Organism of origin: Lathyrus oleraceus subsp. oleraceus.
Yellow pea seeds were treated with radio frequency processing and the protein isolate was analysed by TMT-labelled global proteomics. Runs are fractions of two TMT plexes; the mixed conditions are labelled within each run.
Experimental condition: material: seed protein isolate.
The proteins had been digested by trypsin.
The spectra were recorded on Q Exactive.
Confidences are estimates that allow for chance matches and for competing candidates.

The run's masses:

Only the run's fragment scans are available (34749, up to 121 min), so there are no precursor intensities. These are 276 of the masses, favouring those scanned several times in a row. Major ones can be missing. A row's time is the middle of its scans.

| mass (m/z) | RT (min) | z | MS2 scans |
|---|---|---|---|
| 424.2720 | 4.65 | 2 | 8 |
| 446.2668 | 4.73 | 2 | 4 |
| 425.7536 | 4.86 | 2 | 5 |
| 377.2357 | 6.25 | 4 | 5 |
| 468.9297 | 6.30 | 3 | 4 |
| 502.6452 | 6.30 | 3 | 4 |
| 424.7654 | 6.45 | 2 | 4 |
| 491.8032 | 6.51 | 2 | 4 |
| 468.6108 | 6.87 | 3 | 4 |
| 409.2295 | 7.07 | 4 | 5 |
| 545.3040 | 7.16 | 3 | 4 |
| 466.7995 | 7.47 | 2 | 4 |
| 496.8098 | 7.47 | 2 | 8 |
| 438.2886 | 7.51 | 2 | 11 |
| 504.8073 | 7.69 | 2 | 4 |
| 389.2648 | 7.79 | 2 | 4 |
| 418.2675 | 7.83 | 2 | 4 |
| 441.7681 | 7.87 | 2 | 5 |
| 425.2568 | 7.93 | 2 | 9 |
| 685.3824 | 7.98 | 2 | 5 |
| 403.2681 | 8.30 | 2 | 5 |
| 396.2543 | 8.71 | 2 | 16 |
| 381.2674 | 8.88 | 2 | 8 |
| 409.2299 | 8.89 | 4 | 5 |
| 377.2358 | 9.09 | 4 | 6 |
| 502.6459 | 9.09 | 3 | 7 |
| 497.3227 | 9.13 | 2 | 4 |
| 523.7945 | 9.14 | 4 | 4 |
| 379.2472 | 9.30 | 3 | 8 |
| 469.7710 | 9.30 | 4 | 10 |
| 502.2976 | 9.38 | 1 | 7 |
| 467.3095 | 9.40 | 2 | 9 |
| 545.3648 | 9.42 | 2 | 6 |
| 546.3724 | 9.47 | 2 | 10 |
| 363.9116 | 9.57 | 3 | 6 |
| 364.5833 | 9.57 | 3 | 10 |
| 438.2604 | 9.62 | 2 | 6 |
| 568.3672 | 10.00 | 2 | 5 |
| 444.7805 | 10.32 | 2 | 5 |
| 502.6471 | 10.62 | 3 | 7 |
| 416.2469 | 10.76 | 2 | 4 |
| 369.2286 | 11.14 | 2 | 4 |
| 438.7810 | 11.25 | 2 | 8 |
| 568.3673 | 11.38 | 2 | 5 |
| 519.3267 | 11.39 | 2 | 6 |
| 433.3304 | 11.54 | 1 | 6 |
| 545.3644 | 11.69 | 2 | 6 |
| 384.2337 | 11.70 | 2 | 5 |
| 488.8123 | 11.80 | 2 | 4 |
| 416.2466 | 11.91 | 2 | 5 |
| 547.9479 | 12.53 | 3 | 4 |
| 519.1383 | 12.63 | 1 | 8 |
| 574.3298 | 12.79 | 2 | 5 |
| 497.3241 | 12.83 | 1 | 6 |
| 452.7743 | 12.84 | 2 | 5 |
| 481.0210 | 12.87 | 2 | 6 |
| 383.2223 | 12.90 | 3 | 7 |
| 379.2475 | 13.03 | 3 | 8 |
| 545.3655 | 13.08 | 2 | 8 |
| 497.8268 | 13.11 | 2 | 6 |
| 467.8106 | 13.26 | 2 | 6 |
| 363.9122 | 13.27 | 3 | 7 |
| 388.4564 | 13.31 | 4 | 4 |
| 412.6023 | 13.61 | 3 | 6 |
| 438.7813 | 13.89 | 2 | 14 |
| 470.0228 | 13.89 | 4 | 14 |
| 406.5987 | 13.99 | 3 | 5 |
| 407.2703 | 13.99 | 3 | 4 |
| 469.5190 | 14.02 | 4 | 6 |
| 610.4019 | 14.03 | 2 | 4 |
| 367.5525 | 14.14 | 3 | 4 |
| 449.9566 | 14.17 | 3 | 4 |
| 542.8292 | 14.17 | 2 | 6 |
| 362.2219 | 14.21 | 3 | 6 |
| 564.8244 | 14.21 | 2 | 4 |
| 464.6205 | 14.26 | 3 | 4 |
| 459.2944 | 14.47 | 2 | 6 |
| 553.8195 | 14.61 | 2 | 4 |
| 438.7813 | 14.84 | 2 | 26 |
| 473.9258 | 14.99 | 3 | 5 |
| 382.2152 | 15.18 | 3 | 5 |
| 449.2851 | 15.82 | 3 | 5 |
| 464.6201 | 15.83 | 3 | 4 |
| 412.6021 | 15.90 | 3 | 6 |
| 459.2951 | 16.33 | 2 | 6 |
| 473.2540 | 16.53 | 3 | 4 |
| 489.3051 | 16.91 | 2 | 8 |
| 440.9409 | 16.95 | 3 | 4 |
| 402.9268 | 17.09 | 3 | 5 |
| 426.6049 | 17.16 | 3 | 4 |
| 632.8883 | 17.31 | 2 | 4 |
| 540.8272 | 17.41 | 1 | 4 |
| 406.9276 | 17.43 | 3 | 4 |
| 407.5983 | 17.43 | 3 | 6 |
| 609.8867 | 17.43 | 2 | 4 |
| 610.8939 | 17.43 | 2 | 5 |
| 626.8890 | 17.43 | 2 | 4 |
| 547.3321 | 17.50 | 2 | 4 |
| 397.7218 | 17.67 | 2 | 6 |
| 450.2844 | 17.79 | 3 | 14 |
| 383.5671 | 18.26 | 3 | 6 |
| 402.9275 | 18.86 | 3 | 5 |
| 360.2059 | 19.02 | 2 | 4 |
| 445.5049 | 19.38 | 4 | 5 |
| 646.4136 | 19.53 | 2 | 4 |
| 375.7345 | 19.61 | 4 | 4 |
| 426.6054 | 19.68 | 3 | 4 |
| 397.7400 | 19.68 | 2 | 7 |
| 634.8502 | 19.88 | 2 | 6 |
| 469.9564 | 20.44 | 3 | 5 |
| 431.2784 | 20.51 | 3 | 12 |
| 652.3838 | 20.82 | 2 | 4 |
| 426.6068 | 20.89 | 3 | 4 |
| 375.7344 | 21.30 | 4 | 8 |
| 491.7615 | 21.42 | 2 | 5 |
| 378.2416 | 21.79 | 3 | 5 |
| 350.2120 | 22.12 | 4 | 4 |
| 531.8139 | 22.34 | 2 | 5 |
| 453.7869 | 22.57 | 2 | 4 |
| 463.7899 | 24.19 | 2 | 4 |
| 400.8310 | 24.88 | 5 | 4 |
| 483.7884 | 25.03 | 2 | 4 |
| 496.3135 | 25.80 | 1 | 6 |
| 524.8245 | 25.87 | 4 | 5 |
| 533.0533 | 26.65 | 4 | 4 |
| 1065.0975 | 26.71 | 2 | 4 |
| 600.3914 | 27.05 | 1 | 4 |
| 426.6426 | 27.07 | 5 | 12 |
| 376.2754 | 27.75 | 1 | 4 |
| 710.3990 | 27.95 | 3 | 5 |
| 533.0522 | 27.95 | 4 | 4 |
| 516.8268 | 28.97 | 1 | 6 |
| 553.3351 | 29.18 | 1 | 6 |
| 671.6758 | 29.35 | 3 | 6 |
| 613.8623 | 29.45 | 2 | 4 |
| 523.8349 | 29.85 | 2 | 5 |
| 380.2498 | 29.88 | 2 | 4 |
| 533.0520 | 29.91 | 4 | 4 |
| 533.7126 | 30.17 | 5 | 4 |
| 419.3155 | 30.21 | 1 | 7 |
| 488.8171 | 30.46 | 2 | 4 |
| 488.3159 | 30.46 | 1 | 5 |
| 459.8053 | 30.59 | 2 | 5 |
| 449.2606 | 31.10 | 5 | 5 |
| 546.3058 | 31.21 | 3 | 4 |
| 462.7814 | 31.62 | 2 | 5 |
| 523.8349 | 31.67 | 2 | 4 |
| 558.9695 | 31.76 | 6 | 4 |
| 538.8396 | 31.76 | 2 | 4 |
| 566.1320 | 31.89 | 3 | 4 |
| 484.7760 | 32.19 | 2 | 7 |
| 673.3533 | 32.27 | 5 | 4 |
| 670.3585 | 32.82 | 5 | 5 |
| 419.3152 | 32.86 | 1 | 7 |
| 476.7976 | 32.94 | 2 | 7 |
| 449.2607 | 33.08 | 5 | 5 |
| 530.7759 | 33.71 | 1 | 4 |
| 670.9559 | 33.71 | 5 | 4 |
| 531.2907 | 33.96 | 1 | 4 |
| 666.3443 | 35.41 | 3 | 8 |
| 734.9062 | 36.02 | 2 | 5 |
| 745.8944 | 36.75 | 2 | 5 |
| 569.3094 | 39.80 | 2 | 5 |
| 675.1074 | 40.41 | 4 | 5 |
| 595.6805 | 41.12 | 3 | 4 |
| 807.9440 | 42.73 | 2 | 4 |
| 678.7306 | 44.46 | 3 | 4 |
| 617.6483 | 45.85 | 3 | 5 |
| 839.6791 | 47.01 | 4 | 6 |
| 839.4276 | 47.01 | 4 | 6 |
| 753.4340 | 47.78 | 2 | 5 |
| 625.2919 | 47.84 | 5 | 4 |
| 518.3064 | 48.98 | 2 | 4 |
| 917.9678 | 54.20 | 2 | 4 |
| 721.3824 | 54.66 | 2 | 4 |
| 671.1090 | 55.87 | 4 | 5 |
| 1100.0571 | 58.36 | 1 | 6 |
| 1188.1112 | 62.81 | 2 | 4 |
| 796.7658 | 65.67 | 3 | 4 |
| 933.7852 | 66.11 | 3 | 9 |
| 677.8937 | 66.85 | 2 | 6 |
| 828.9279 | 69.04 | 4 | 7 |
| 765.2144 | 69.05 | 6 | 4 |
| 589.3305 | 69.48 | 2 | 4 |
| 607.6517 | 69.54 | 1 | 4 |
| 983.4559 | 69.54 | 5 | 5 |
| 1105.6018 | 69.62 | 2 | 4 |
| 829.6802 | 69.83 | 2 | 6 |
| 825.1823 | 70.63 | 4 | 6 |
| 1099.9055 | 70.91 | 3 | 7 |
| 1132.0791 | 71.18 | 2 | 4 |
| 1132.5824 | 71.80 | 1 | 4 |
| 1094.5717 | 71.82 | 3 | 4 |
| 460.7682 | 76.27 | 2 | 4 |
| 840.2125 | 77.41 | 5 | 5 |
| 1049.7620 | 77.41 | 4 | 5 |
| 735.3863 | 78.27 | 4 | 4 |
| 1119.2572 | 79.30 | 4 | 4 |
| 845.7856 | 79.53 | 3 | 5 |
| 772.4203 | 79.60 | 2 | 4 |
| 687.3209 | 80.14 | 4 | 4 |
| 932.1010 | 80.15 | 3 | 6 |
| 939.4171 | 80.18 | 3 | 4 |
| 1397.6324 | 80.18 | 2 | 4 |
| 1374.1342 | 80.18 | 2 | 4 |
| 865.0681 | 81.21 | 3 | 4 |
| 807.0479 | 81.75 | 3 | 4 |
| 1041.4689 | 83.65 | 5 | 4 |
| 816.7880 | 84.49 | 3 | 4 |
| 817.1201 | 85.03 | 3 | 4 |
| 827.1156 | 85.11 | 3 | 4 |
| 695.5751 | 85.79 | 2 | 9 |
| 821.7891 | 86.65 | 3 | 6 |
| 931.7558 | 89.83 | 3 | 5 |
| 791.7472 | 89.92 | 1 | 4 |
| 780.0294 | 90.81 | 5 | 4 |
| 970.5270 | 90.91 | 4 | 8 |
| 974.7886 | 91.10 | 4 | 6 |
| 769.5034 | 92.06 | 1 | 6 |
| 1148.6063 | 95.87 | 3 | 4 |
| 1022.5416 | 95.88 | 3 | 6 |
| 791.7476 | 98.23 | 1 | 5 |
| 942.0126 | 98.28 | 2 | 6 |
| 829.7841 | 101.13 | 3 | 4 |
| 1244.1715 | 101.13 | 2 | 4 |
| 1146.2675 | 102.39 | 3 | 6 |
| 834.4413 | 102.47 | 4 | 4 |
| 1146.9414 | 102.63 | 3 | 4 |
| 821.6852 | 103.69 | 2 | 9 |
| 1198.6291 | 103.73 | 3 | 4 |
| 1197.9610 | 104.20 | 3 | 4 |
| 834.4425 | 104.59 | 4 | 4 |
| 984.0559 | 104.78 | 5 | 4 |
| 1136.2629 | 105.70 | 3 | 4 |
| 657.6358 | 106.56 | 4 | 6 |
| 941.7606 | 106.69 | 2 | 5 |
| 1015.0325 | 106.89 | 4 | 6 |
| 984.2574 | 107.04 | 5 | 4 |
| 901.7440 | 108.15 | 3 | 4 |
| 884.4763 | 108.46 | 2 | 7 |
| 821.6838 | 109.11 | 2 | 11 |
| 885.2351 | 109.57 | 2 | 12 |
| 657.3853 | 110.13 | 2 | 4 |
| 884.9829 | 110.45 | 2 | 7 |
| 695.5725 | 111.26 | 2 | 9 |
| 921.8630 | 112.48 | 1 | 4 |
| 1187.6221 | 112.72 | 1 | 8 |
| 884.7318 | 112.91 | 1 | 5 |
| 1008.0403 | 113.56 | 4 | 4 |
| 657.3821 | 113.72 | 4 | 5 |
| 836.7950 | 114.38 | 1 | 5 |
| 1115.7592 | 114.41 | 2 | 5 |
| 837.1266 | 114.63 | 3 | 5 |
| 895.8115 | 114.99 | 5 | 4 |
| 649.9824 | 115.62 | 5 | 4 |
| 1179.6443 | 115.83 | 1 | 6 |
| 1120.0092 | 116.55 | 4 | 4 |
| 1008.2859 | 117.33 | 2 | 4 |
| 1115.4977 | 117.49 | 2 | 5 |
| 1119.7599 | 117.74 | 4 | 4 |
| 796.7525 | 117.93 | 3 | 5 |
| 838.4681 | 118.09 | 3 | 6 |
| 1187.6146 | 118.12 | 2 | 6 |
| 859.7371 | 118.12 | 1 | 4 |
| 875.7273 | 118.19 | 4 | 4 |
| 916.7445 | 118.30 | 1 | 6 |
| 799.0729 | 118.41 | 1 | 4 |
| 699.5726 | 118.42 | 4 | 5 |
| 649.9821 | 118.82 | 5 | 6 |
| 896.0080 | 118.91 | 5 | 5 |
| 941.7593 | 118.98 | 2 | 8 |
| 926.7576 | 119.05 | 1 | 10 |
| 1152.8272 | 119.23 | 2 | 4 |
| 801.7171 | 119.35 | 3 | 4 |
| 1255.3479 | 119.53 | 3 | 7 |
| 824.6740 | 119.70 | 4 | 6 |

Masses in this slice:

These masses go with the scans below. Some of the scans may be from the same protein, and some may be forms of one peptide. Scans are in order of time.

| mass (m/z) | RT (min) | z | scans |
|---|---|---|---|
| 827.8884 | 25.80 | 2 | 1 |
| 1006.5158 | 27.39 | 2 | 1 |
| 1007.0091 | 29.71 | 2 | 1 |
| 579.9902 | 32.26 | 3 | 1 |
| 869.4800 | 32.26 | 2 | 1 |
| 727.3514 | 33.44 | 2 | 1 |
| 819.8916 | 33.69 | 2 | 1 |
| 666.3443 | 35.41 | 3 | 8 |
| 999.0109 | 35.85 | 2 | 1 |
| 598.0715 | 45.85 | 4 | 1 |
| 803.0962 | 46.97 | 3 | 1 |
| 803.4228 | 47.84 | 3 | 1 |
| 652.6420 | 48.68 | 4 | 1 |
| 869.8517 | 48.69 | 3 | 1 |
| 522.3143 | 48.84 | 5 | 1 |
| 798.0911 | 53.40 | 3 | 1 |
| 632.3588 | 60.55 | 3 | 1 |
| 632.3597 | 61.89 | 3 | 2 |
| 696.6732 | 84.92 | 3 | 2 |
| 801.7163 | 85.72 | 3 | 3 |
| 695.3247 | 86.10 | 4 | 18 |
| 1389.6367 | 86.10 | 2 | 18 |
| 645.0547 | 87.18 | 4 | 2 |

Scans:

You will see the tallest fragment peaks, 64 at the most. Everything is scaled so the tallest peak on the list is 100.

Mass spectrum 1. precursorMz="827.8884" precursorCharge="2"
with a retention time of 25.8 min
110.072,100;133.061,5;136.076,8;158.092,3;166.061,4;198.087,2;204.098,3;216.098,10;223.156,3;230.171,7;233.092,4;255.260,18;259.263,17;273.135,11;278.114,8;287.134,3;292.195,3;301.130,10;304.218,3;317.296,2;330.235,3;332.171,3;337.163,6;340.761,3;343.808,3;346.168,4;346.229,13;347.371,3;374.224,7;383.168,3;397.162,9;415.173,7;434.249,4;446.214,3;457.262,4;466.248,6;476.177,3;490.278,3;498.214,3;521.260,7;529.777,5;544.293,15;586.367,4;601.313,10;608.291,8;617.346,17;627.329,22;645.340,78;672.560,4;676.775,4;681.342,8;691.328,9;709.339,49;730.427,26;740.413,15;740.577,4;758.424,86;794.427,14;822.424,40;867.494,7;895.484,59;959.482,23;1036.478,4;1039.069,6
Potential peptides:
1. [+229.1629]-GSM[+15.9949]STIHYNTNAN [99%]
Source protein: p54 protein (p54, O49927)
Annotation: 110.07 H immonium, 133.06 y1, 136.08 Y immonium, 204.10 y2, 230.17 tag ion, 287.13 internal TNA, 346.23 a2, 374.22 b2, 415.17 internal HYN, 457.26 b3-CH4SO, 521.26 b3, 544.29 b4-CH4SO, 608.29 b4, 645.34 b5-CH4SO, 681.34 a5, 691.33 b5-H2O, 709.34 b5, 758.42 b6-CH4SO, 794.43 a6, 822.42 b6, 895.48 b7-CH4SO, 959.48 b7

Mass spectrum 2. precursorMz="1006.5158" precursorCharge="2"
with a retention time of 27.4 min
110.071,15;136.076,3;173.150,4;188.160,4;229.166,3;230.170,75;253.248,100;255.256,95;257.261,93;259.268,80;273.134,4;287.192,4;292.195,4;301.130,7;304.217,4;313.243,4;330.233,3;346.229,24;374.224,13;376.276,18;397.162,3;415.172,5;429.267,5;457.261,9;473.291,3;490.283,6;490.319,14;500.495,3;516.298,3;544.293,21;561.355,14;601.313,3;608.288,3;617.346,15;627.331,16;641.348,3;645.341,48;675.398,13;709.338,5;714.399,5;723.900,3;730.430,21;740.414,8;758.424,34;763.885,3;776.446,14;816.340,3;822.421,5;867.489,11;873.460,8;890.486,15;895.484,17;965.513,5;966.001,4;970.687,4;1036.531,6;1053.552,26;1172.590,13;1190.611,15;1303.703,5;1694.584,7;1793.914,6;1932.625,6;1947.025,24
Relative to scan 1, the neutral mass is about 357.25 Da heavier. The peaks in common include that scan's b2, b4, b5 and b6. Moved by the same mass: that scan's y1 to 490.32 (y2 here), y2 to 561.36 (y3 here).
Potential peptides:
1. [+229.1629]-GSM[+15.9949]STIHYNTNANK[+229.1629] [99%]
Source protein: p54 protein (p54, O49927)
Annotation: 110.07 H immonium, 136.08 Y immonium, 230.17 tag ion, 287.19 b1, 346.23 a2, 374.22 b2, 376.28 y1, 415.17 internal HYN, 457.26 b3-CH4SO, 473.29 y2-NH3, 490.32 y2, 544.29 b4-CH4SO, 561.36 y3, 608.29 b4, 645.34 b5-CH4SO, 675.40 y4, 709.34 b5, 758.42 b6-CH4SO, 776.45 y5, 822.42 b6, 873.46 y6-NH3, 890.49 y6, 895.48 b7-CH4SO, 1036.53 y7-NH3, 1053.55 y7, 1172.59 y8-H2O, 1190.61 y8, 1303.70 y9

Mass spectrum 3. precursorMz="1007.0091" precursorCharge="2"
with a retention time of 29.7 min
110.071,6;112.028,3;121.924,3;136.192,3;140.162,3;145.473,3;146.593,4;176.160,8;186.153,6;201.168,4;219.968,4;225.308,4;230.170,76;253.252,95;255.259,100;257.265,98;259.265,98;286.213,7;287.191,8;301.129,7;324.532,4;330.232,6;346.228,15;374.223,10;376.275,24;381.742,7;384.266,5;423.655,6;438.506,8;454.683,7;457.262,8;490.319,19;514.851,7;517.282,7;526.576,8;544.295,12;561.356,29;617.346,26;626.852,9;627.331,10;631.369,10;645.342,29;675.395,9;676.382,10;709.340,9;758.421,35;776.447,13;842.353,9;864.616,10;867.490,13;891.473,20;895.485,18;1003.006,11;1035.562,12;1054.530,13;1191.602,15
Compared with scan 2, this peptide measures about 0.99 Da heavier. The peaks in common include scan 2's b1, b2, b5, y1, y2, y3, y4 and y5. Moved by the same mass: that scan's y6 to 891.47, y7 to 1054.53, y8 to 1191.60.
Potential peptides:
1. [+229.1629]-GSM[+15.9949]STIHYN[+0.9840]TNANK[+229.1629] [95%]
Source protein: p54 protein (p54, O49927)
Annotation: 110.07 H immonium, 230.17 tag ion, 287.19 b1, 346.23 a2, 374.22 b2, 376.28 y1, 457.26 b3-CH4SO, 490.32 y2, 544.30 b4-CH4SO, 561.36 y3, 645.34 b5-CH4SO, 675.40 y4, 709.34 b5, 758.42 b6-CH4SO, 776.45 y5, 891.47 y6, 895.49 b7-CH4SO, 1054.53 y7, 1191.60 y8

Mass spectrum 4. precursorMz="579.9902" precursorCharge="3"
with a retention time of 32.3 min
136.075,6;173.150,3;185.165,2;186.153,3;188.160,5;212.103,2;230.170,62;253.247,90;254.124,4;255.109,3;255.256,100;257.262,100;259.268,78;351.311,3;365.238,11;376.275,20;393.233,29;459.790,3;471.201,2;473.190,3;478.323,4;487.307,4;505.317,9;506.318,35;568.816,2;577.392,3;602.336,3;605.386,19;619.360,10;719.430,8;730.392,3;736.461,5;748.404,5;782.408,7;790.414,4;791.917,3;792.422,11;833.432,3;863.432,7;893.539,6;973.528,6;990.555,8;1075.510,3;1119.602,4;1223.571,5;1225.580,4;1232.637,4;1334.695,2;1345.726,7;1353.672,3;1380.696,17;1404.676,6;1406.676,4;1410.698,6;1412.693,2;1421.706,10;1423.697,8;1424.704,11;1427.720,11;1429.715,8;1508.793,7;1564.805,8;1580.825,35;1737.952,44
Potential peptides:
1. [+229.1629]-YLVNRDENEK[+229.1629] [99%]
Source protein: p54 protein (p54, O49927)
Annotation: 136.08 Y immonium, 230.17 tag ion, 365.24 a1, 376.28 y1, 393.23 b1, 478.32 a2, 487.31 y2-H2O, 505.32 y2, 506.32 b2, 577.39 a3, 602.34 y3-NH3, 605.39 b3, 619.36 y3, 719.43 b4, 730.39 y4-H2O, 748.40 y4, 863.43 y5, 973.53 b6-NH3, 990.56 b6, 1119.60 b7, 1232.64 y8, 1345.73 y9, 1737.95 p

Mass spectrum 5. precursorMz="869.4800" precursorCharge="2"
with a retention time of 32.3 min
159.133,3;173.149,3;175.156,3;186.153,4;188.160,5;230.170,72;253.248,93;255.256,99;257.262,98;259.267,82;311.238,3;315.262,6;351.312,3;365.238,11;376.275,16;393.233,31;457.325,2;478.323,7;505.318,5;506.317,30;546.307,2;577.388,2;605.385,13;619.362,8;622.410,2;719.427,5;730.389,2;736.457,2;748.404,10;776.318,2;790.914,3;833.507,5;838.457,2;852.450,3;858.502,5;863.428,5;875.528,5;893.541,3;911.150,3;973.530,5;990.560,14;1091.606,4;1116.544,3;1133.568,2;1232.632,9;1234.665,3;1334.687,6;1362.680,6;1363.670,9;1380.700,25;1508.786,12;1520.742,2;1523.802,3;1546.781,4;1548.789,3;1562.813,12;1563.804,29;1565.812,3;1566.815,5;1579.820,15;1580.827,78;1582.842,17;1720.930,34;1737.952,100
The same neutral mass as scan 4, in a different charge state and at about the same time. Recurring here: that scan's b4, b6, y1, y2, y3, y4, y5 and y8.
Potential peptides:
1. [+229.1629]-YLVNRDENEK[+229.1629] [99%]
Source protein: p54 protein (p54, O49927)
Annotation: 230.17 tag ion, 365.24 a1, 376.28 y1, 393.23 b1, 478.32 a2, 505.32 y2, 506.32 b2, 577.39 a3, 605.39 b3, 619.36 y3, 719.43 b4, 730.39 y4-H2O, 748.40 y4, 858.50 b5-NH3, 863.43 y5, 875.53 b5, 973.53 b6-NH3, 990.56 b6, 1116.54 y7-NH3, 1133.57 y7, 1232.63 y8, 1334.69 a9, 1362.68 b9, 1737.95 p

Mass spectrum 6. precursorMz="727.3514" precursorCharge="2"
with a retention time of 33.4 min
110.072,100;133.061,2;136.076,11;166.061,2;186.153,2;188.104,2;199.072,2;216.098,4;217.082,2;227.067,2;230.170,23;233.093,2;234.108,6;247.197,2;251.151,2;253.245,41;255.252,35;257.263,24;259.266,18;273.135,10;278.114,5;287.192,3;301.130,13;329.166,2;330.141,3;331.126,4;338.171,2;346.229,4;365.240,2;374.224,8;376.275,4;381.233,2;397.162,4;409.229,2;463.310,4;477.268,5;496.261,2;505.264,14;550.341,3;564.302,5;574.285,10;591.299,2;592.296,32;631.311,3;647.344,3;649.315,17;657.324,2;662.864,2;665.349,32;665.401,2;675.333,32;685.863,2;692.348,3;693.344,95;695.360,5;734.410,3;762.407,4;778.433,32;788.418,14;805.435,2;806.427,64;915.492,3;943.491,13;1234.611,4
Potential peptides:
1. [+229.1629]-GSMSTIHYNTN [99%]
Source protein: p54 protein (p54, O49927)
Annotation: 110.07 H immonium, 133.06 y1, 136.08 Y immonium, 216.10 y2-H2O, 217.08 y2-NH3, 230.17 tag ion, 234.11 y2, 251.15 internal IH, 273.14 internal HY-CO, 278.11 internal YN, 287.19 b1, 301.13 internal HY, 330.14 y3-H2O, 331.13 y3-NH3, 346.23 a2, 374.22 b2, 477.27 a3, 505.26 b3, 564.30 a4, 574.29 b4-H2O, 592.30 b4, 665.35 a5, 675.33 b5-H2O, 693.34 b5, 778.43 a6, 788.42 b6-H2O, 806.43 b6, 915.49 a7, 943.49 b7

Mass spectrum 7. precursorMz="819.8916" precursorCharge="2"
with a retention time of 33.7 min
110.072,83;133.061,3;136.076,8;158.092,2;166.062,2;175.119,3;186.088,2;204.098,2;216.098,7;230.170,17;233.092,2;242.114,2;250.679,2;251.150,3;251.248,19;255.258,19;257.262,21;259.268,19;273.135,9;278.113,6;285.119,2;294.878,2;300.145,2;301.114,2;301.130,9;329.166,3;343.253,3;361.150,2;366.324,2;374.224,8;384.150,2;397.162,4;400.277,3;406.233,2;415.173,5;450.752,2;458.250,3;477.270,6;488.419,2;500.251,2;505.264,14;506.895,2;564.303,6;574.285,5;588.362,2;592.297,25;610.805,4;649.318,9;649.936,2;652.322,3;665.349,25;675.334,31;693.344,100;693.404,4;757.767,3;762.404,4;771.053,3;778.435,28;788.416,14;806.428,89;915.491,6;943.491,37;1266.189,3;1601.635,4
Relative to scan 1, this peptide measures about 15.99 Da lighter. Shared peaks include scan 1's b2, y1 and y2. Shifted by that mass: scan 1's b3 to 505.26, b4 to 592.30, b5 to 693.34, b6 to 806.43, b7 to 943.49.
Potential peptides:
1. [+229.1629]-GSMSTIHYNTNAN [99%]
Source protein: p54 protein (p54, O49927)
Annotation: 110.07 H immonium, 133.06 y1, 136.08 Y immonium, 186.09 y2-H2O, 204.10 y2, 216.10 internal NT, 230.17 tag ion, 251.15 internal IH, 273.14 internal HY-CO, 278.11 internal YN, 301.11 y3-NH3, 301.13 internal HY, 374.22 b2, 415.17 internal HYN, 477.27 a3, 505.26 b3, 564.30 a4, 574.29 b4-H2O, 592.30 b4, 610.81 b9²⁺, 652.32 b10-H2O²⁺, 665.35 a5, 675.33 b5-H2O, 693.34 b5, 778.44 a6, 788.42 b6-H2O, 806.43 b6, 915.49 a7, 943.49 b7

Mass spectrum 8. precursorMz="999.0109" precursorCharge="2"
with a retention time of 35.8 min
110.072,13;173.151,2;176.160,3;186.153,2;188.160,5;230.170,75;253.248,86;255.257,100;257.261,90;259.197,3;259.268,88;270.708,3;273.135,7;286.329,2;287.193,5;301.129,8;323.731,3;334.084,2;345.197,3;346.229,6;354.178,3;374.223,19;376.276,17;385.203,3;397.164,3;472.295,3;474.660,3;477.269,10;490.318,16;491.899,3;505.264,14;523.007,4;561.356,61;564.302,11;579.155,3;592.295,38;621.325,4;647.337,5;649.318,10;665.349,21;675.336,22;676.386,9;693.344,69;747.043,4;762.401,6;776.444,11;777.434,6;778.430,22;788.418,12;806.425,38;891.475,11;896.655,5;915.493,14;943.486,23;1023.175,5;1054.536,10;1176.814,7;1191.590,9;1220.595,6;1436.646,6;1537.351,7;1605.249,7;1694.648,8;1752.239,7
Against scan 3, the neutral mass is about 16.00 Da lighter. Shared peaks include scan 3's b1, b2, y1, y2, y3, y6, y7 and y8. Shifted by that mass: that scan's b5 to 693.34.
Potential peptides:
1. [+229.1629]-GSMSTIHYNTN[+0.9840]ANK[+229.1629] [99%]
Source protein: p54 protein (p54, O49927)
Annotation: 110.07 H immonium, 230.17 tag ion, 259.20 a1, 287.19 b1, 346.23 a2, 374.22 b2, 376.28 y1, 477.27 a3, 490.32 y2, 505.26 b3, 561.36 y3, 564.30 a4, 592.30 b4, 665.35 a5, 675.34 b5-H2O, 676.39 y4, 693.34 b5, 777.43 y5, 778.43 a6, 788.42 b6-H2O, 806.43 b6, 891.48 y6, 915.49 a7, 943.49 b7, 1054.54 y7, 1191.59 y8, 1220.60 b9

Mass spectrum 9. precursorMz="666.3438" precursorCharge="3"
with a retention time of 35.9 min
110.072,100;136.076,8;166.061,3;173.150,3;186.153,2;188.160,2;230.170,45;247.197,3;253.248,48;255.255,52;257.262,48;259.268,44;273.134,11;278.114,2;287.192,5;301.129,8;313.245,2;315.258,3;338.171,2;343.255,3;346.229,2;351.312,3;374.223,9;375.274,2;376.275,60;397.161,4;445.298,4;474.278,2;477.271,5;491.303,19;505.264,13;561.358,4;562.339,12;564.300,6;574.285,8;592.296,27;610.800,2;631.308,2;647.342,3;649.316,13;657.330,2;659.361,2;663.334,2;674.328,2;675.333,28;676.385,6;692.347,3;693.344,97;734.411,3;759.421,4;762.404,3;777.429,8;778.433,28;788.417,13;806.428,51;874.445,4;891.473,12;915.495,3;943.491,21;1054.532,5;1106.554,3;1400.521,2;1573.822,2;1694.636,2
The same neutral mass as scan 8, in a different charge state and at about the same time. A modification may sit on another residue here, which would move the fragments between the two sites. The peaks in common include that scan's b5, b6, b7, y1, y4, y5, y6 and y7.
Potential peptides:
1. [+229.1629]-GSMSTIHYNTNAN[+0.9840]K[+229.1629] [99%]
Source protein: p54 protein (p54, O49927)
Annotation: 110.07 H immonium, 136.08 Y immonium, 230.17 tag ion, 273.13 internal HY-CO, 278.11 internal YN, 287.19 b1, 301.13 internal HY, 346.23 a2, 374.22 b2, 376.28 y1, 474.28 y2-NH3, 477.27 a3, 491.30 y2, 505.26 b3, 562.34 y3, 564.30 a4, 574.29 b4-H2O, 592.30 b4, 610.80 b9²⁺, 659.36 y4-NH3, 675.33 b5-H2O, 676.39 y4, 693.34 b5, 759.42 y5-H2O, 777.43 y5, 778.43 a6, 788.42 b6-H2O, 806.43 b6, 874.45 y6-NH3, 891.47 y6, 915.50 a7, 943.49 b7, 1054.53 y7, 1106.55 b8

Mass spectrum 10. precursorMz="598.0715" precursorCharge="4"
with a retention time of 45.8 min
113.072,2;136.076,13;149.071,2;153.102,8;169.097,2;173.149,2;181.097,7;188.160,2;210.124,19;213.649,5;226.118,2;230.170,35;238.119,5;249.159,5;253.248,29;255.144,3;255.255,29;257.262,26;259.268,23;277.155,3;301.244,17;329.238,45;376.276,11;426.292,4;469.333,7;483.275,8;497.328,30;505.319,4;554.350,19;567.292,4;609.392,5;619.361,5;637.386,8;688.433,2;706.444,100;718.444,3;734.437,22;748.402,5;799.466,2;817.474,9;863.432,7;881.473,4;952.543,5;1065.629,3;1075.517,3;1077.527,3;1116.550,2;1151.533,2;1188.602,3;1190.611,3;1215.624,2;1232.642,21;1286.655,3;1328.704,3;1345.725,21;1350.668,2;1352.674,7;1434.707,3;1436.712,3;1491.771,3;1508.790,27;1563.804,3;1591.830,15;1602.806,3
Compared with scan 4, the neutral mass is about 651.31 Da heavier. The peaks in common include that scan's y1, y2, y3, y4, y5, y8 and y9.
Potential peptides:
1. [+229.1629]-VPAGT[-18.0106]PM[+15.9949]YLVNRDENEK[+229.1629] [75%]
2. [+229.1629]-VPAGT[-18.0106]P[+15.9949]MYLVNRDENEK[+229.1629] [15%]
Source protein: p54 protein (p54, O49927)
Annotation, assuming the first: 136.08 Y immonium, 153.10 internal T[-18.0106]P-CO, 169.10 internal PA, 181.10 internal T[-18.0106]P, 226.12 internal PAG, 230.17 tag ion, 238.12 internal GT[-18.0106]P, 249.16 internal YL-CO, 277.16 internal YL, 301.24 a1, 329.24 b1, 376.28 y1, 426.29 b2, 469.33 a3, 497.33 b3, 505.32 y2, 554.35 b4, 567.29 y7²⁺, 609.39 a5, 619.36 y3, 637.39 b5, 706.44 a6, 734.44 b6, 748.40 y4, 817.47 b7-CH4SO, 863.43 y5, 881.47 b7, 1116.55 y7-NH3, 1215.62 y8-NH3, 1232.64 y8, 1328.70 y9-NH3, 1345.73 y9, 1491.77 y10-NH3, 1508.79 y10, 1591.83 y11-CH4SO

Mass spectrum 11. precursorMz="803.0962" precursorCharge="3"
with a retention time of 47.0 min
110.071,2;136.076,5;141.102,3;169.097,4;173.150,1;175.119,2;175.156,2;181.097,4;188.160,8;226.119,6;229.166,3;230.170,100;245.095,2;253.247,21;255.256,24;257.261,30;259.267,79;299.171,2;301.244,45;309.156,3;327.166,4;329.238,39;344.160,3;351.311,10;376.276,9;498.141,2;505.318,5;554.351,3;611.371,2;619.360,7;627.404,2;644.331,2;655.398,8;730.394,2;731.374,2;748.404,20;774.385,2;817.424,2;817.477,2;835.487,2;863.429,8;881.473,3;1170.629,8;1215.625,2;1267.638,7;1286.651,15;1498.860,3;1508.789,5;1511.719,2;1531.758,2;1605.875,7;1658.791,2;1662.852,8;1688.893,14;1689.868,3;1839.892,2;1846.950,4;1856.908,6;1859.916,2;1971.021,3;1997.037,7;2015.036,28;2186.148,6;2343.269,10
Relative to scan 4, the neutral mass is about 669.32 Da heavier. The peaks in common include scan 4's y1, y2, y3, y4 and y5.
Potential peptides:
1. [+229.1629]-VPAGTPM[+15.9949]YLVNRDENEK[+229.1629] [99%]
Source protein: p54 protein (p54, O49927)
Annotation: 136.08 Y immonium, 226.12 internal PAG, 230.17 tag ion, 301.24 a1, 327.17 internal PAGT, 329.24 b1, 376.28 y1, 505.32 y2, 554.35 b4, 619.36 y3, 627.40 a5, 655.40 b5, 730.39 y4-H2O, 731.37 y4-NH3, 748.40 y4, 835.49 b7-CH4SO, 863.43 y5, 881.47 b7-H2O, 1215.63 y8-NH3, 1508.79 y10, 1846.95 y14-CH4SO, 2015.04 y16-CH4SO

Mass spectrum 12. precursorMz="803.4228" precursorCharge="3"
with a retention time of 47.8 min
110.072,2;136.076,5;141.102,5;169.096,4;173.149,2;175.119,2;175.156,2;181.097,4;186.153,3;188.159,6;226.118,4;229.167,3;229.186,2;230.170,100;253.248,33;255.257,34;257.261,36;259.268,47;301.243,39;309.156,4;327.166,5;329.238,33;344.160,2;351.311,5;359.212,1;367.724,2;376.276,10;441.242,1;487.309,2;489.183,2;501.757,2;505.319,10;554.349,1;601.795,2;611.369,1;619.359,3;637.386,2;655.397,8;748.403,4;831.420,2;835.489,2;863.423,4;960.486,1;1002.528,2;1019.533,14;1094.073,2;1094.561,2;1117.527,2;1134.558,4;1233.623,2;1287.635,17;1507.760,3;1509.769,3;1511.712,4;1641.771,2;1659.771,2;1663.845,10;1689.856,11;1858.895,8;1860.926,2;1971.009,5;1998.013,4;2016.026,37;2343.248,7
Relative to scan 11, the neutral mass is about 0.98 Da heavier. Shared peaks include that scan's b1, b4, b5, y1, y2, y3, y4 and y5. Moved by the same mass: scan 11's y10 to 1509.77.
Potential peptides:
1. [+229.1629]-VPAGTPM[+15.9949]YLVN[+0.9840]RDENEK[+229.1629] [90%]
2. [+229.1629]-VPAGTP[+15.9949]MYLVN[+0.9840]RDENEK[+229.1629] [10%]
Source protein: p54 protein (p54, O49927)
Annotation, assuming the first: 136.08 Y immonium, 226.12 internal PAG, 230.17 tag ion, 301.24 a1, 327.17 internal PAGT, 329.24 b1, 376.28 y1, 487.31 y2-H2O, 501.76 y6-NH3²⁺, 505.32 y2, 554.35 b4, 619.36 y3, 637.39 b5-H2O, 655.40 b5, 748.40 y4, 835.49 b7-CH4SO, 863.42 y5, 1019.53 y6, 1117.53 y7-NH3, 1134.56 y7, 1233.62 y8, 1509.77 y10, 1689.86 y12-CH4SO, 2016.03 y16-CH4SO

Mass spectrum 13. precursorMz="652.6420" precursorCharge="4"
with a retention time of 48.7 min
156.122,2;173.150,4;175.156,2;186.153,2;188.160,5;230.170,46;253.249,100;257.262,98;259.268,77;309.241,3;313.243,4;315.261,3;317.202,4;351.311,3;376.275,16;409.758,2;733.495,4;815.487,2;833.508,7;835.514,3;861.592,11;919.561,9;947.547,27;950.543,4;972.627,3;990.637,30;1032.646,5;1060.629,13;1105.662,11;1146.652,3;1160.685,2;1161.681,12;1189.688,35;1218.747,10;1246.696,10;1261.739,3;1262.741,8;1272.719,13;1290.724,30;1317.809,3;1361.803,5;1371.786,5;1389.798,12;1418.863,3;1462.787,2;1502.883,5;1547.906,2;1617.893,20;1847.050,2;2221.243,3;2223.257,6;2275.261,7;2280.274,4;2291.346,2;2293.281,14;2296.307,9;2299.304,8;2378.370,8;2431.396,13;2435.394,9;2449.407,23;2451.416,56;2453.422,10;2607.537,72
Potential peptides:
1. [+229.1629]-SSK[+229.1629]GELETVLDEQK[+229.1629]K[+229.1629] [99%]
Source protein: p54 protein (p54, O49927)
Annotation: 230.17 tag ion, 317.20 b1, 376.28 y1, 409.76 b4²⁺, 733.50 a3, 861.59 y3, 919.56 a5, 947.55 b5, 972.63 y4-H2O, 990.64 y4, 1032.65 a6, 1060.63 b6, 1105.66 y5, 1161.68 a7, 1189.69 b7, 1218.75 y6, 1262.74 a8, 1272.72 b8-H2O, 1290.72 b8, 1317.81 y7, 1361.80 a9, 1371.79 b9-H2O, 1389.80 b9, 1418.86 y8, 1502.88 b10, 1547.91 y9, 1617.89 b11, 1847.05 y12, 2291.35 y14, 2607.54 p

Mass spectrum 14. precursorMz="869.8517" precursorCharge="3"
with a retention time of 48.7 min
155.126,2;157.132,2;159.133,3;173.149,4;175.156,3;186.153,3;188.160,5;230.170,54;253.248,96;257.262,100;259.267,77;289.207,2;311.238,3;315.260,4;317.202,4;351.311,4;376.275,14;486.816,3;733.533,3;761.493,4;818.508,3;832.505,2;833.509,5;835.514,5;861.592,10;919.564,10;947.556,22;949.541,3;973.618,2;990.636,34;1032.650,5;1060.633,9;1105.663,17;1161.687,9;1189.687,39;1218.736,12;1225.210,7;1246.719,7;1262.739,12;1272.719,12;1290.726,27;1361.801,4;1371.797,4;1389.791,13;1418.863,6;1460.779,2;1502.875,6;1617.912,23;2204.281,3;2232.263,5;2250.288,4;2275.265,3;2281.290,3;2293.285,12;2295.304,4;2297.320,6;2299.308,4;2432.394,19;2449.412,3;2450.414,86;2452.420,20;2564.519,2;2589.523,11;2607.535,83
Same neutral mass as scan 13, in a different charge state and at about the same time. Shared peaks include scan 13's b10, b11, y1, y3, y4, y5, y6 and y8.
Potential peptides:
1. [+229.1629]-SSK[+229.1629]GELETVLDEQK[+229.1629]K[+229.1629] [99%]
Source protein: p54 protein (p54, O49927)
Annotation: 230.17 tag ion, 289.21 a1, 317.20 b1, 376.28 y1, 486.82 y4-H2O²⁺, 733.53 y2, 761.49 b3, 818.51 b4, 861.59 y3, 919.56 a5, 947.56 b5, 973.62 y4-NH3, 990.64 y4, 1032.65 a6, 1060.63 b6, 1105.66 y5, 1161.69 a7, 1189.69 b7, 1218.74 y6, 1262.74 a8, 1272.72 b8-H2O, 1290.73 b8, 1361.80 a9, 1371.80 b9-H2O, 1389.79 b9, 1418.86 y8, 1502.88 b10, 1617.91 b11, 2204.28 a14, 2232.26 b14, 2607.54 p

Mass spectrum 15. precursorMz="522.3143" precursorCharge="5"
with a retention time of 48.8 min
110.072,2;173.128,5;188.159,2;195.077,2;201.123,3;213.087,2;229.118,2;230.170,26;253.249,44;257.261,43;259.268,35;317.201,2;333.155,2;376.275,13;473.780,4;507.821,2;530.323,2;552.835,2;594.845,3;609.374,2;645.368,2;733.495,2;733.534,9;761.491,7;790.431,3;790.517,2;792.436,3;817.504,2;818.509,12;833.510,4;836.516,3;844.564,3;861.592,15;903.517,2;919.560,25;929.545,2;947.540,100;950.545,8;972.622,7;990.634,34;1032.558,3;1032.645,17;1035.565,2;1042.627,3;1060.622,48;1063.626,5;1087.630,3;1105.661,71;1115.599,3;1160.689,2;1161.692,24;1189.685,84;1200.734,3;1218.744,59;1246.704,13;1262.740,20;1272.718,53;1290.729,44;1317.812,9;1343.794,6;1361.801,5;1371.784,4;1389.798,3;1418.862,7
Same neutral mass as scan 14, at another charge and at about the same time. Shared peaks include scan 14's b9, y1, y2, y3, y4, y5, y6 and y8.
Potential peptides:
1. [+229.1629]-SSK[+229.1629]GELETVLDEQK[+229.1629]K[+229.1629] [99%]
Source protein: p54 protein (p54, O49927)
Annotation: 173.13 internal TV-CO, 201.12 internal TV, 229.12 internal LD, 230.17 tag ion, 317.20 b1, 376.28 y1, 733.50 a3, 733.53 y2, 761.49 b3, 790.52 a4, 818.51 b4, 844.56 y3-NH3, 861.59 y3, 929.55 b5-H2O, 972.62 y4-H2O, 990.63 y4, 1042.63 b6-H2O, 1105.66 y5, 1161.69 a7, 1189.69 b7, 1200.73 y6-H2O, 1218.74 y6, 1262.74 a8, 1272.72 b8-H2O, 1290.73 b8, 1317.81 y7, 1361.80 a9, 1371.78 b9-H2O, 1389.80 b9, 1418.86 y8

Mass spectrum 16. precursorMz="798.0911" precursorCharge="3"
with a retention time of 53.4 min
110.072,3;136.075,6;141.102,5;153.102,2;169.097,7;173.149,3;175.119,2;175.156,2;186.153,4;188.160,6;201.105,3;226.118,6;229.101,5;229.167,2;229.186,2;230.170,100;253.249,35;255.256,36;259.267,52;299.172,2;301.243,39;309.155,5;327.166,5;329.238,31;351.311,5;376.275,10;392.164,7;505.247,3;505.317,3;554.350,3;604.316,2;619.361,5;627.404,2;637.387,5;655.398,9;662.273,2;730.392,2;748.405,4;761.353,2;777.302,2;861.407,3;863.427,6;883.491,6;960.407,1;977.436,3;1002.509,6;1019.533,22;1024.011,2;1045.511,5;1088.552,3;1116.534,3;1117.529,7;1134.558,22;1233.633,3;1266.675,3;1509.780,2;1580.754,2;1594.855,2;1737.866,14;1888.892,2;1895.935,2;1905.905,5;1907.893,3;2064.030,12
Against scan 12, this peptide measures about 16.00 Da lighter. Shared peaks include that scan's y2, y3, y4, y5, y6, y7, y8 and y10.
Potential peptides:
1. [+229.1629]-VPAGTPMYLVN[+0.9840]RDENEK[+229.1629] [99%]
Source protein: p54 protein (p54, O49927)
Annotation: 136.08 Y immonium, 226.12 internal PAG, 230.17 tag ion, 301.24 a1, 327.17 internal PAGT, 329.24 b1, 376.28 y1, 392.16 internal PMY, 505.25 internal PMYL, 505.32 y2, 554.35 b4, 604.32 internal PMYLV, 619.36 y3, 627.40 a5, 637.39 b5-H2O, 655.40 b5, 730.39 y4-H2O, 748.41 y4, 863.43 y5, 883.49 b7, 1002.51 y6-NH3, 1019.53 y6, 1024.01 y16-NH3²⁺, 1117.53 y7-NH3, 1134.56 y7, 1233.63 y8, 1509.78 y10, 1737.87 y12, 1895.94 y14, 2064.03 y16

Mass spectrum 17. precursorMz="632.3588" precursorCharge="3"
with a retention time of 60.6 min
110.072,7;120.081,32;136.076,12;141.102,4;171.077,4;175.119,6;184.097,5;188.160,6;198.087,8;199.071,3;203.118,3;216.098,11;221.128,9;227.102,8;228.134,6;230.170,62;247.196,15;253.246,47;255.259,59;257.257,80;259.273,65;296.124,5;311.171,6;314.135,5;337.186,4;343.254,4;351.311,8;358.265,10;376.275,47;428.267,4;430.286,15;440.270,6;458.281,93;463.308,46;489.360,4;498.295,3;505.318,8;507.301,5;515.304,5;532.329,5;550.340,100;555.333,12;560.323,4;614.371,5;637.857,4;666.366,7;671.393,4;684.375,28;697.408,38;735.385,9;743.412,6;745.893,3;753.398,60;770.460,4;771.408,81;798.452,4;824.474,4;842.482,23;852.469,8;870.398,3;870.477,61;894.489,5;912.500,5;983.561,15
Potential peptides:
1. [+229.1629]-K[+100.0160]PESVLNTFSSK[+229.1629] [90%]
Source protein: p54 protein (p54, O49927)
Annotation: 120.08 F immonium, 198.09 internal NT-H2O, 216.10 internal NT, 227.10 internal PE, 228.13 internal LN, 230.17 tag ion, 296.12 internal PES-H2O, 314.14 internal PES, 358.27 y1-H2O, 376.28 y1, 430.29 a1, 458.28 b1, 463.31 y2, 532.33 y3-H2O, 550.34 y3, 555.33 b2, 666.37 b3-H2O, 684.38 b3, 697.41 y4, 743.41 a4, 753.40 b4-H2O, 771.41 b4, 798.45 y5, 842.48 a5, 852.47 b5-H2O, 870.48 b5, 894.49 y6-H2O, 912.50 y6, 983.56 b6

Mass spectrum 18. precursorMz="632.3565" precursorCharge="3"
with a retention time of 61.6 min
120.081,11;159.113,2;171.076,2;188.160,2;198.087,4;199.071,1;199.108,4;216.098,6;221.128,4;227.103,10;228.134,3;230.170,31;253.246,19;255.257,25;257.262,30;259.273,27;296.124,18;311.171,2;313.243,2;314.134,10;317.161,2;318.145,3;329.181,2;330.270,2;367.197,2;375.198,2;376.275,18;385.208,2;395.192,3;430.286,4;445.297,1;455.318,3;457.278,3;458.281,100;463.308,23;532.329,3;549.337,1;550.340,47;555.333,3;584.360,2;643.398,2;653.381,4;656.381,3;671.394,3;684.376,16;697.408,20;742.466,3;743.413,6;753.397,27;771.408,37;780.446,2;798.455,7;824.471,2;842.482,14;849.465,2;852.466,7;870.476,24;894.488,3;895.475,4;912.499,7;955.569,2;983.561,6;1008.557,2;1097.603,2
Same precursor as scan 17. The peaks in common include that scan's b5, b6, y1, y2, y3, y4, y5 and y6.
Potential peptides:
1. [+229.1629]-K[+100.0160]PESVLNTFSSK[+229.1629] [90%]
Source protein: p54 protein (p54, O49927)
Annotation: 120.08 F immonium, 198.09 internal NT-H2O, 199.11 internal PE-CO, 216.10 internal NT, 227.10 internal PE, 228.13 internal LN, 230.17 tag ion, 296.12 internal PES-H2O, 311.17 internal LNT-H2O, 314.13 internal PES, 329.18 internal LNT, 376.28 y1, 430.29 a1, 445.30 y2-H2O, 458.28 b1, 463.31 y2, 532.33 y3-H2O, 550.34 y3, 555.33 b2, 656.38 a3, 684.38 b3, 697.41 y4, 743.41 a4, 753.40 b4-H2O, 771.41 b4, 780.45 y5-H2O, 798.46 y5, 842.48 a5, 852.47 b5-H2O, 870.48 b5, 894.49 y6-H2O, 895.48 y6-NH3, 912.50 y6, 955.57 a6, 983.56 b6, 1008.56 y7-NH3, 1097.60 b7

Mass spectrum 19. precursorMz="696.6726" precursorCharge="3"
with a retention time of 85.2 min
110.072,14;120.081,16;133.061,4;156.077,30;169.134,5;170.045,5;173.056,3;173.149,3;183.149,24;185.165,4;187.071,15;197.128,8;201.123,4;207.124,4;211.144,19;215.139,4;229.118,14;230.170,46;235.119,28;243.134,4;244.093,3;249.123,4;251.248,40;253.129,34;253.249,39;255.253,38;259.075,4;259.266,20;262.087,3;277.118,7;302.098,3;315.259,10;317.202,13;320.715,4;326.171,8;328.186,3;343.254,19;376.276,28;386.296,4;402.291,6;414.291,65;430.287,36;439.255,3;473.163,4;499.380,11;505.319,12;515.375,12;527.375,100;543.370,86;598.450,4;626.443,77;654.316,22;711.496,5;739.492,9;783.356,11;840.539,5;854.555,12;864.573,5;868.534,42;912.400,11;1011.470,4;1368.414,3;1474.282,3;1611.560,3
Potential peptides:
1. [+229.1629]-IALVIDGEGELEM[+15.9949]AC[+45.9877]PH [80%]
Source protein: p54 protein (p54, O49927), if the peptide is right
Annotation: 110.07 H immonium, 156.08 y1, 230.17 tag ion, 235.12 y2-H2O, 244.09 internal GEG, 253.13 y2, 302.10 internal DGE, 315.26 a1, 328.19 internal VID, 343.25 b1, 386.30 a2, 414.29 b2, 473.16 y4, 499.38 a3, 527.38 b3, 598.45 a4, 626.44 b4, 854.56 b6

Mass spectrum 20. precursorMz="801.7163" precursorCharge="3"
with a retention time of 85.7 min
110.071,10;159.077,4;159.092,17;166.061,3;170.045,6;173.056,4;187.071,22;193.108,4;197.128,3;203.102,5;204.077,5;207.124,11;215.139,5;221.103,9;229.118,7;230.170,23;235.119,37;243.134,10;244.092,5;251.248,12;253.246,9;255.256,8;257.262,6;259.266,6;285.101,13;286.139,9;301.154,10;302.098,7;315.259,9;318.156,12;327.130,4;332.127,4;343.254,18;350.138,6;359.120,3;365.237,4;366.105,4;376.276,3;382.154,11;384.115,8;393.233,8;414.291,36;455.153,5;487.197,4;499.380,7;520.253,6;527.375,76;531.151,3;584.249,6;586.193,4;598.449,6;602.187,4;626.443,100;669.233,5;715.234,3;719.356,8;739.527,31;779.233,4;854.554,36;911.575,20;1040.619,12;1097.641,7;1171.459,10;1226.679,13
Potential peptides:
1. [+229.1629]-IALVIDGEGELEMAC[+45.9877]PHM[+15.9949]PS [90%]
Source protein: p54 protein (p54, O49927)
Annotation: 110.07 H immonium, 159.08 internal GE-CO, 173.06 internal DG, 187.07 internal GE, 203.10 y2, 207.12 internal PH-CO, 215.14 internal EL-CO, 229.12 internal ID, 230.17 tag ion, 235.12 internal PH, 243.13 internal EL, 244.09 internal GEG, 285.10 internal HM[+15.9949], 286.14 y3-CH4SO, 302.10 internal DGE, 315.26 a1, 332.13 y3-H2O, 343.25 b1, 350.14 y3, 359.12 internal DGEG, 382.15 internal PHM[+15.9949], 384.12 internal C[+45.9877]PH, 414.29 b2, 455.15 internal AC[+45.9877]PH, 487.20 y4, 499.38 a3, 520.25 y5-CH4SO, 527.38 b3, 531.15 internal C[+45.9877]PHM[+15.9949], 584.25 y5, 598.45 a4, 626.44 b4, 715.23 y6-H2O, 739.53 b5, 854.55 b6, 911.58 b7, 1040.62 b8, 1097.64 b9, 1226.68 b10

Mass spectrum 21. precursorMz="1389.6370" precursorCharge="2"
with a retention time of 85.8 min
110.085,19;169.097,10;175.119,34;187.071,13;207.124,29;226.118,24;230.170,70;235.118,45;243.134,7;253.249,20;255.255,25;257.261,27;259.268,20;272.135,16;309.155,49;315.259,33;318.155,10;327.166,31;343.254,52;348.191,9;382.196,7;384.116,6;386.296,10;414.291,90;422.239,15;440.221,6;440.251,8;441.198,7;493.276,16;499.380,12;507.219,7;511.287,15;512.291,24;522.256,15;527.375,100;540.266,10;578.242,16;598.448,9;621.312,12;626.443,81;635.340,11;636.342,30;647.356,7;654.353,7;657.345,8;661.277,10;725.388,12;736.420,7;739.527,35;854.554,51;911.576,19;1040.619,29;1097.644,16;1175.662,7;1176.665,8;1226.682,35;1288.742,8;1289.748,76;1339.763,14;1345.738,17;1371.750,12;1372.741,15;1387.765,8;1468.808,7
Compared with scan 20, the neutral mass is about 375.13 Da heavier. The peaks in common include scan 20's b3, b4, b5, b6, b7, b8, b9 and b10. Shifted by that mass: scan 20's y2 to 578.24 (y6 here).
Potential peptides:
1. [+229.1629]-IALVIDGEGELEM[+15.9949]AC[+45.9877]PHMPSSSSN [60%]
2. [+229.1629]-IALVIDGEGELEMAC[+45.9877]PHM[+15.9949]PSSSSN [20%]
Source protein: p54 protein (p54, O49927), if the peptide is right
Annotation, assuming the first: 187.07 internal GE, 207.12 internal PH-CO, 230.17 tag ion, 235.12 internal PH, 243.13 internal EL, 315.26 a1, 343.25 b1, 384.12 internal C[+45.9877]PH, 386.30 a2, 414.29 b2, 499.38 a3, 527.38 b3, 578.24 y6, 598.45 a4, 626.44 b4, 739.53 b5, 854.55 b6, 911.58 b7, 1040.62 b8, 1097.64 b9, 1226.68 b10, 1339.76 b11, 1468.81 b12

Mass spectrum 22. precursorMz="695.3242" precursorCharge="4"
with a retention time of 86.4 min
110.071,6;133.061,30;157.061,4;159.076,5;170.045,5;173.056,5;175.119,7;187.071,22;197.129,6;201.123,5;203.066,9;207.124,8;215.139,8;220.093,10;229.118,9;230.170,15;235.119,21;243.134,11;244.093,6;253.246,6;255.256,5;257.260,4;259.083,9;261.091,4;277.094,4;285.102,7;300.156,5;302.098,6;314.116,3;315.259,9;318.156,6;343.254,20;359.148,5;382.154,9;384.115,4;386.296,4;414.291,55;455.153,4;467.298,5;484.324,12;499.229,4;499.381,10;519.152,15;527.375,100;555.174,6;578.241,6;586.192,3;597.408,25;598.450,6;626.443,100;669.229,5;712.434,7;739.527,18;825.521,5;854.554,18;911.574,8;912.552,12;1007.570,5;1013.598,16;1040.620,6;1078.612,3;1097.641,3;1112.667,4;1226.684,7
Potential peptides:
1. [+229.1629]-IALVIDGEGELEMAC[+45.9877]PHM[+15.9949]PSSSSN [40%]
2. [+229.1629]-IALVIDGEGELEM[+15.9949]AC[+45.9877]PHMPSSSSN [40%]
3. [+229.1629]-IALVIDGEGELEMAC[+45.9877]PH[+15.9949]MPSSSSN [5%]
4. [+229.1629]-IALVIDGEGELEMAC[+45.9877]P[+15.9949]HMPSSSSN [5%]
Source protein: p54 protein (p54, O49927)
Annotation, assuming the first: 110.07 H immonium, 133.06 y1, 159.08 internal GE-CO, 173.06 internal DG, 187.07 internal GE, 201.12 internal ID-CO, 203.07 y2-NH3, 207.12 internal PH-CO, 215.14 internal EL-CO, 220.09 y2, 229.12 internal ID, 230.17 tag ion, 235.12 internal PH, 243.13 internal EL, 244.09 internal GEG, 261.09 internal EM, 285.10 internal HM[+15.9949], 300.16 internal GEL, 302.10 internal DGE, 315.26 a1, 343.25 b1, 382.15 internal PHM[+15.9949], 384.12 internal C[+45.9877]PH, 386.30 a2, 414.29 b2, 455.15 internal AC[+45.9877]PH, 499.38 a3, 527.38 b3, 578.24 y6, 598.45 a4, 626.44 b4, 739.53 b5, 854.55 b6, 911.57 b7, 1040.62 b8, 1097.64 b9, 1226.68 b10

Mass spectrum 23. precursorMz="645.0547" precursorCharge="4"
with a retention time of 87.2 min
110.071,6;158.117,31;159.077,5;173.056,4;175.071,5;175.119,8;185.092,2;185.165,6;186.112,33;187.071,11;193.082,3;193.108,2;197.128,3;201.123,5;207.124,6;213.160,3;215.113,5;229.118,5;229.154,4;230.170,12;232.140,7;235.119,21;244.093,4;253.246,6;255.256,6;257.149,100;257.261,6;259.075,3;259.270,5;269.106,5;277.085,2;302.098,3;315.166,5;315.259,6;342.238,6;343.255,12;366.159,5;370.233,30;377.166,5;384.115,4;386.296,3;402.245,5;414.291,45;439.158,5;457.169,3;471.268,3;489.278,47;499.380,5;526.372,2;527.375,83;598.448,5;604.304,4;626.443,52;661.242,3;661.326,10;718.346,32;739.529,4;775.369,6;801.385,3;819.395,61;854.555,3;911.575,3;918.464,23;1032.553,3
Compared with scan 20, the neutral mass is about 174.06 Da heavier. Recurring here: that scan's b1, b2, b3, b4, b5, b6 and b7. Shifted by that mass: scan 20's y2 to 377.17 (y4 here).
Potential peptides:
1. [+229.1629]-IALVIDGEGELEM[+15.9949]AC[+45.9877]PHMPSSS [50%]
2. [+229.1629]-IALVIDGEGELEMAC[+45.9877]PHM[+15.9949]PSSS [30%]
3. [+229.1629]-IALVIDGEGELEMAC[+45.9877]PH[+15.9949]MPSSS [5%]
Source protein: p54 protein (p54, O49927)
Annotation, assuming the first: 110.07 H immonium, 175.07 y2-H2O, 193.08 y2, 230.17 tag ion, 244.09 internal GEG, 302.10 internal DGE, 315.26 a1, 343.26 b1, 366.16 internal PHM, 377.17 y4, 384.12 internal C[+45.9877]PH, 386.30 a2, 414.29 b2, 499.38 a3, 527.38 b3, 598.45 a4, 626.44 b4, 739.53 b5, 854.56 b6, 911.58 b7

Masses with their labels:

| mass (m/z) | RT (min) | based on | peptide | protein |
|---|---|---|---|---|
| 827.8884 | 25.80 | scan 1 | [+229.1629]-GSM[+15.9949]STIHYNTNAN | p54 |
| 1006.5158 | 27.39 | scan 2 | [+229.1629]-GSM[+15.9949]STIHYNTNANK[+229.1629] | p54 |
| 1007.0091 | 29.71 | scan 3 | [+229.1629]-GSM[+15.9949]STIHYN[+0.9840]TNANK[+229.1629] | p54 |
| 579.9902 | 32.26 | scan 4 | [+229.1629]-YLVNRDENEK[+229.1629] | p54 |
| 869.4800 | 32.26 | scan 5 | [+229.1629]-YLVNRDENEK[+229.1629] | p54 |
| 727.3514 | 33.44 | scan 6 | [+229.1629]-GSMSTIHYNTN | p54 |
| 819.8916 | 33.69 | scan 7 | [+229.1629]-GSMSTIHYNTNAN | p54 |
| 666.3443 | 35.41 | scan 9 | [+229.1629]-GSMSTIHYNTNAN[+0.9840]K[+229.1629] | p54 |
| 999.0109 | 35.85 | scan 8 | [+229.1629]-GSMSTIHYNTN[+0.9840]ANK[+229.1629] | p54 |
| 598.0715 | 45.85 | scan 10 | [+229.1629]-VPAGT[-18.0106]PM[+15.9949]YLVNRDENEK[+229.1629] (site uncertain) | p54 |
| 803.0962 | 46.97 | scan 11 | [+229.1629]-VPAGTPM[+15.9949]YLVNRDENEK[+229.1629] | p54 |
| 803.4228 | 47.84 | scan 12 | [+229.1629]-VPAGTPM[+15.9949]YLVN[+0.9840]RDENEK[+229.1629] (site uncertain) | p54 |
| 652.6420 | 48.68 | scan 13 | [+229.1629]-SSK[+229.1629]GELETVLDEQK[+229.1629]K[+229.1629] | p54 |
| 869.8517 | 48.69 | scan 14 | [+229.1629]-SSK[+229.1629]GELETVLDEQK[+229.1629]K[+229.1629] | p54 |
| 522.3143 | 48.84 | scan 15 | [+229.1629]-SSK[+229.1629]GELETVLDEQK[+229.1629]K[+229.1629] | p54 |
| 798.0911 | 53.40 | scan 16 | [+229.1629]-VPAGTPMYLVN[+0.9840]RDENEK[+229.1629] | p54 |
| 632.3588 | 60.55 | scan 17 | [+229.1629]-K[+100.0160]PESVLNTFSSK[+229.1629] | p54 |
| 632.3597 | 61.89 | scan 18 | [+229.1629]-K[+100.0160]PESVLNTFSSK[+229.1629] | p54 |
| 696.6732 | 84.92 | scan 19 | [+229.1629]-IALVIDGEGELEM[+15.9949]AC[+45.9877]PH (uncertain) | p54, if the peptide is right |
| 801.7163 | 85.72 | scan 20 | [+229.1629]-IALVIDGEGELEMAC[+45.9877]PHM[+15.9949]PS | p54 |
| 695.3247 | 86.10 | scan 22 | [+229.1629]-IALVIDGEGELEMAC[+45.9877]PHM[+15.9949]PSSSSN (site uncertain) | p54 |
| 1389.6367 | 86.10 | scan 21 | [+229.1629]-IALVIDGEGELEM[+15.9949]AC[+45.9877]PHMPSSSSN (uncertain) | p54, if the peptide is right |
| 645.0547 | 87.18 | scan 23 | [+229.1629]-IALVIDGEGELEM[+15.9949]AC[+45.9877]PHMPSSS (site uncertain) | p54 |

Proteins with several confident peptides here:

- Scans 1, 2, 3, 4, 5, 6, 7, 8, 9, 10, 11, 12, 13, 14, 15, 16, 17, 18, 20, 22 and 23: 10 peptides of p54 protein (p54, O49927). These scans cover residues 182-198, 227-238, 246-260 and 334-371 of its 483 residues. Scans 19 and 21 may belong here too.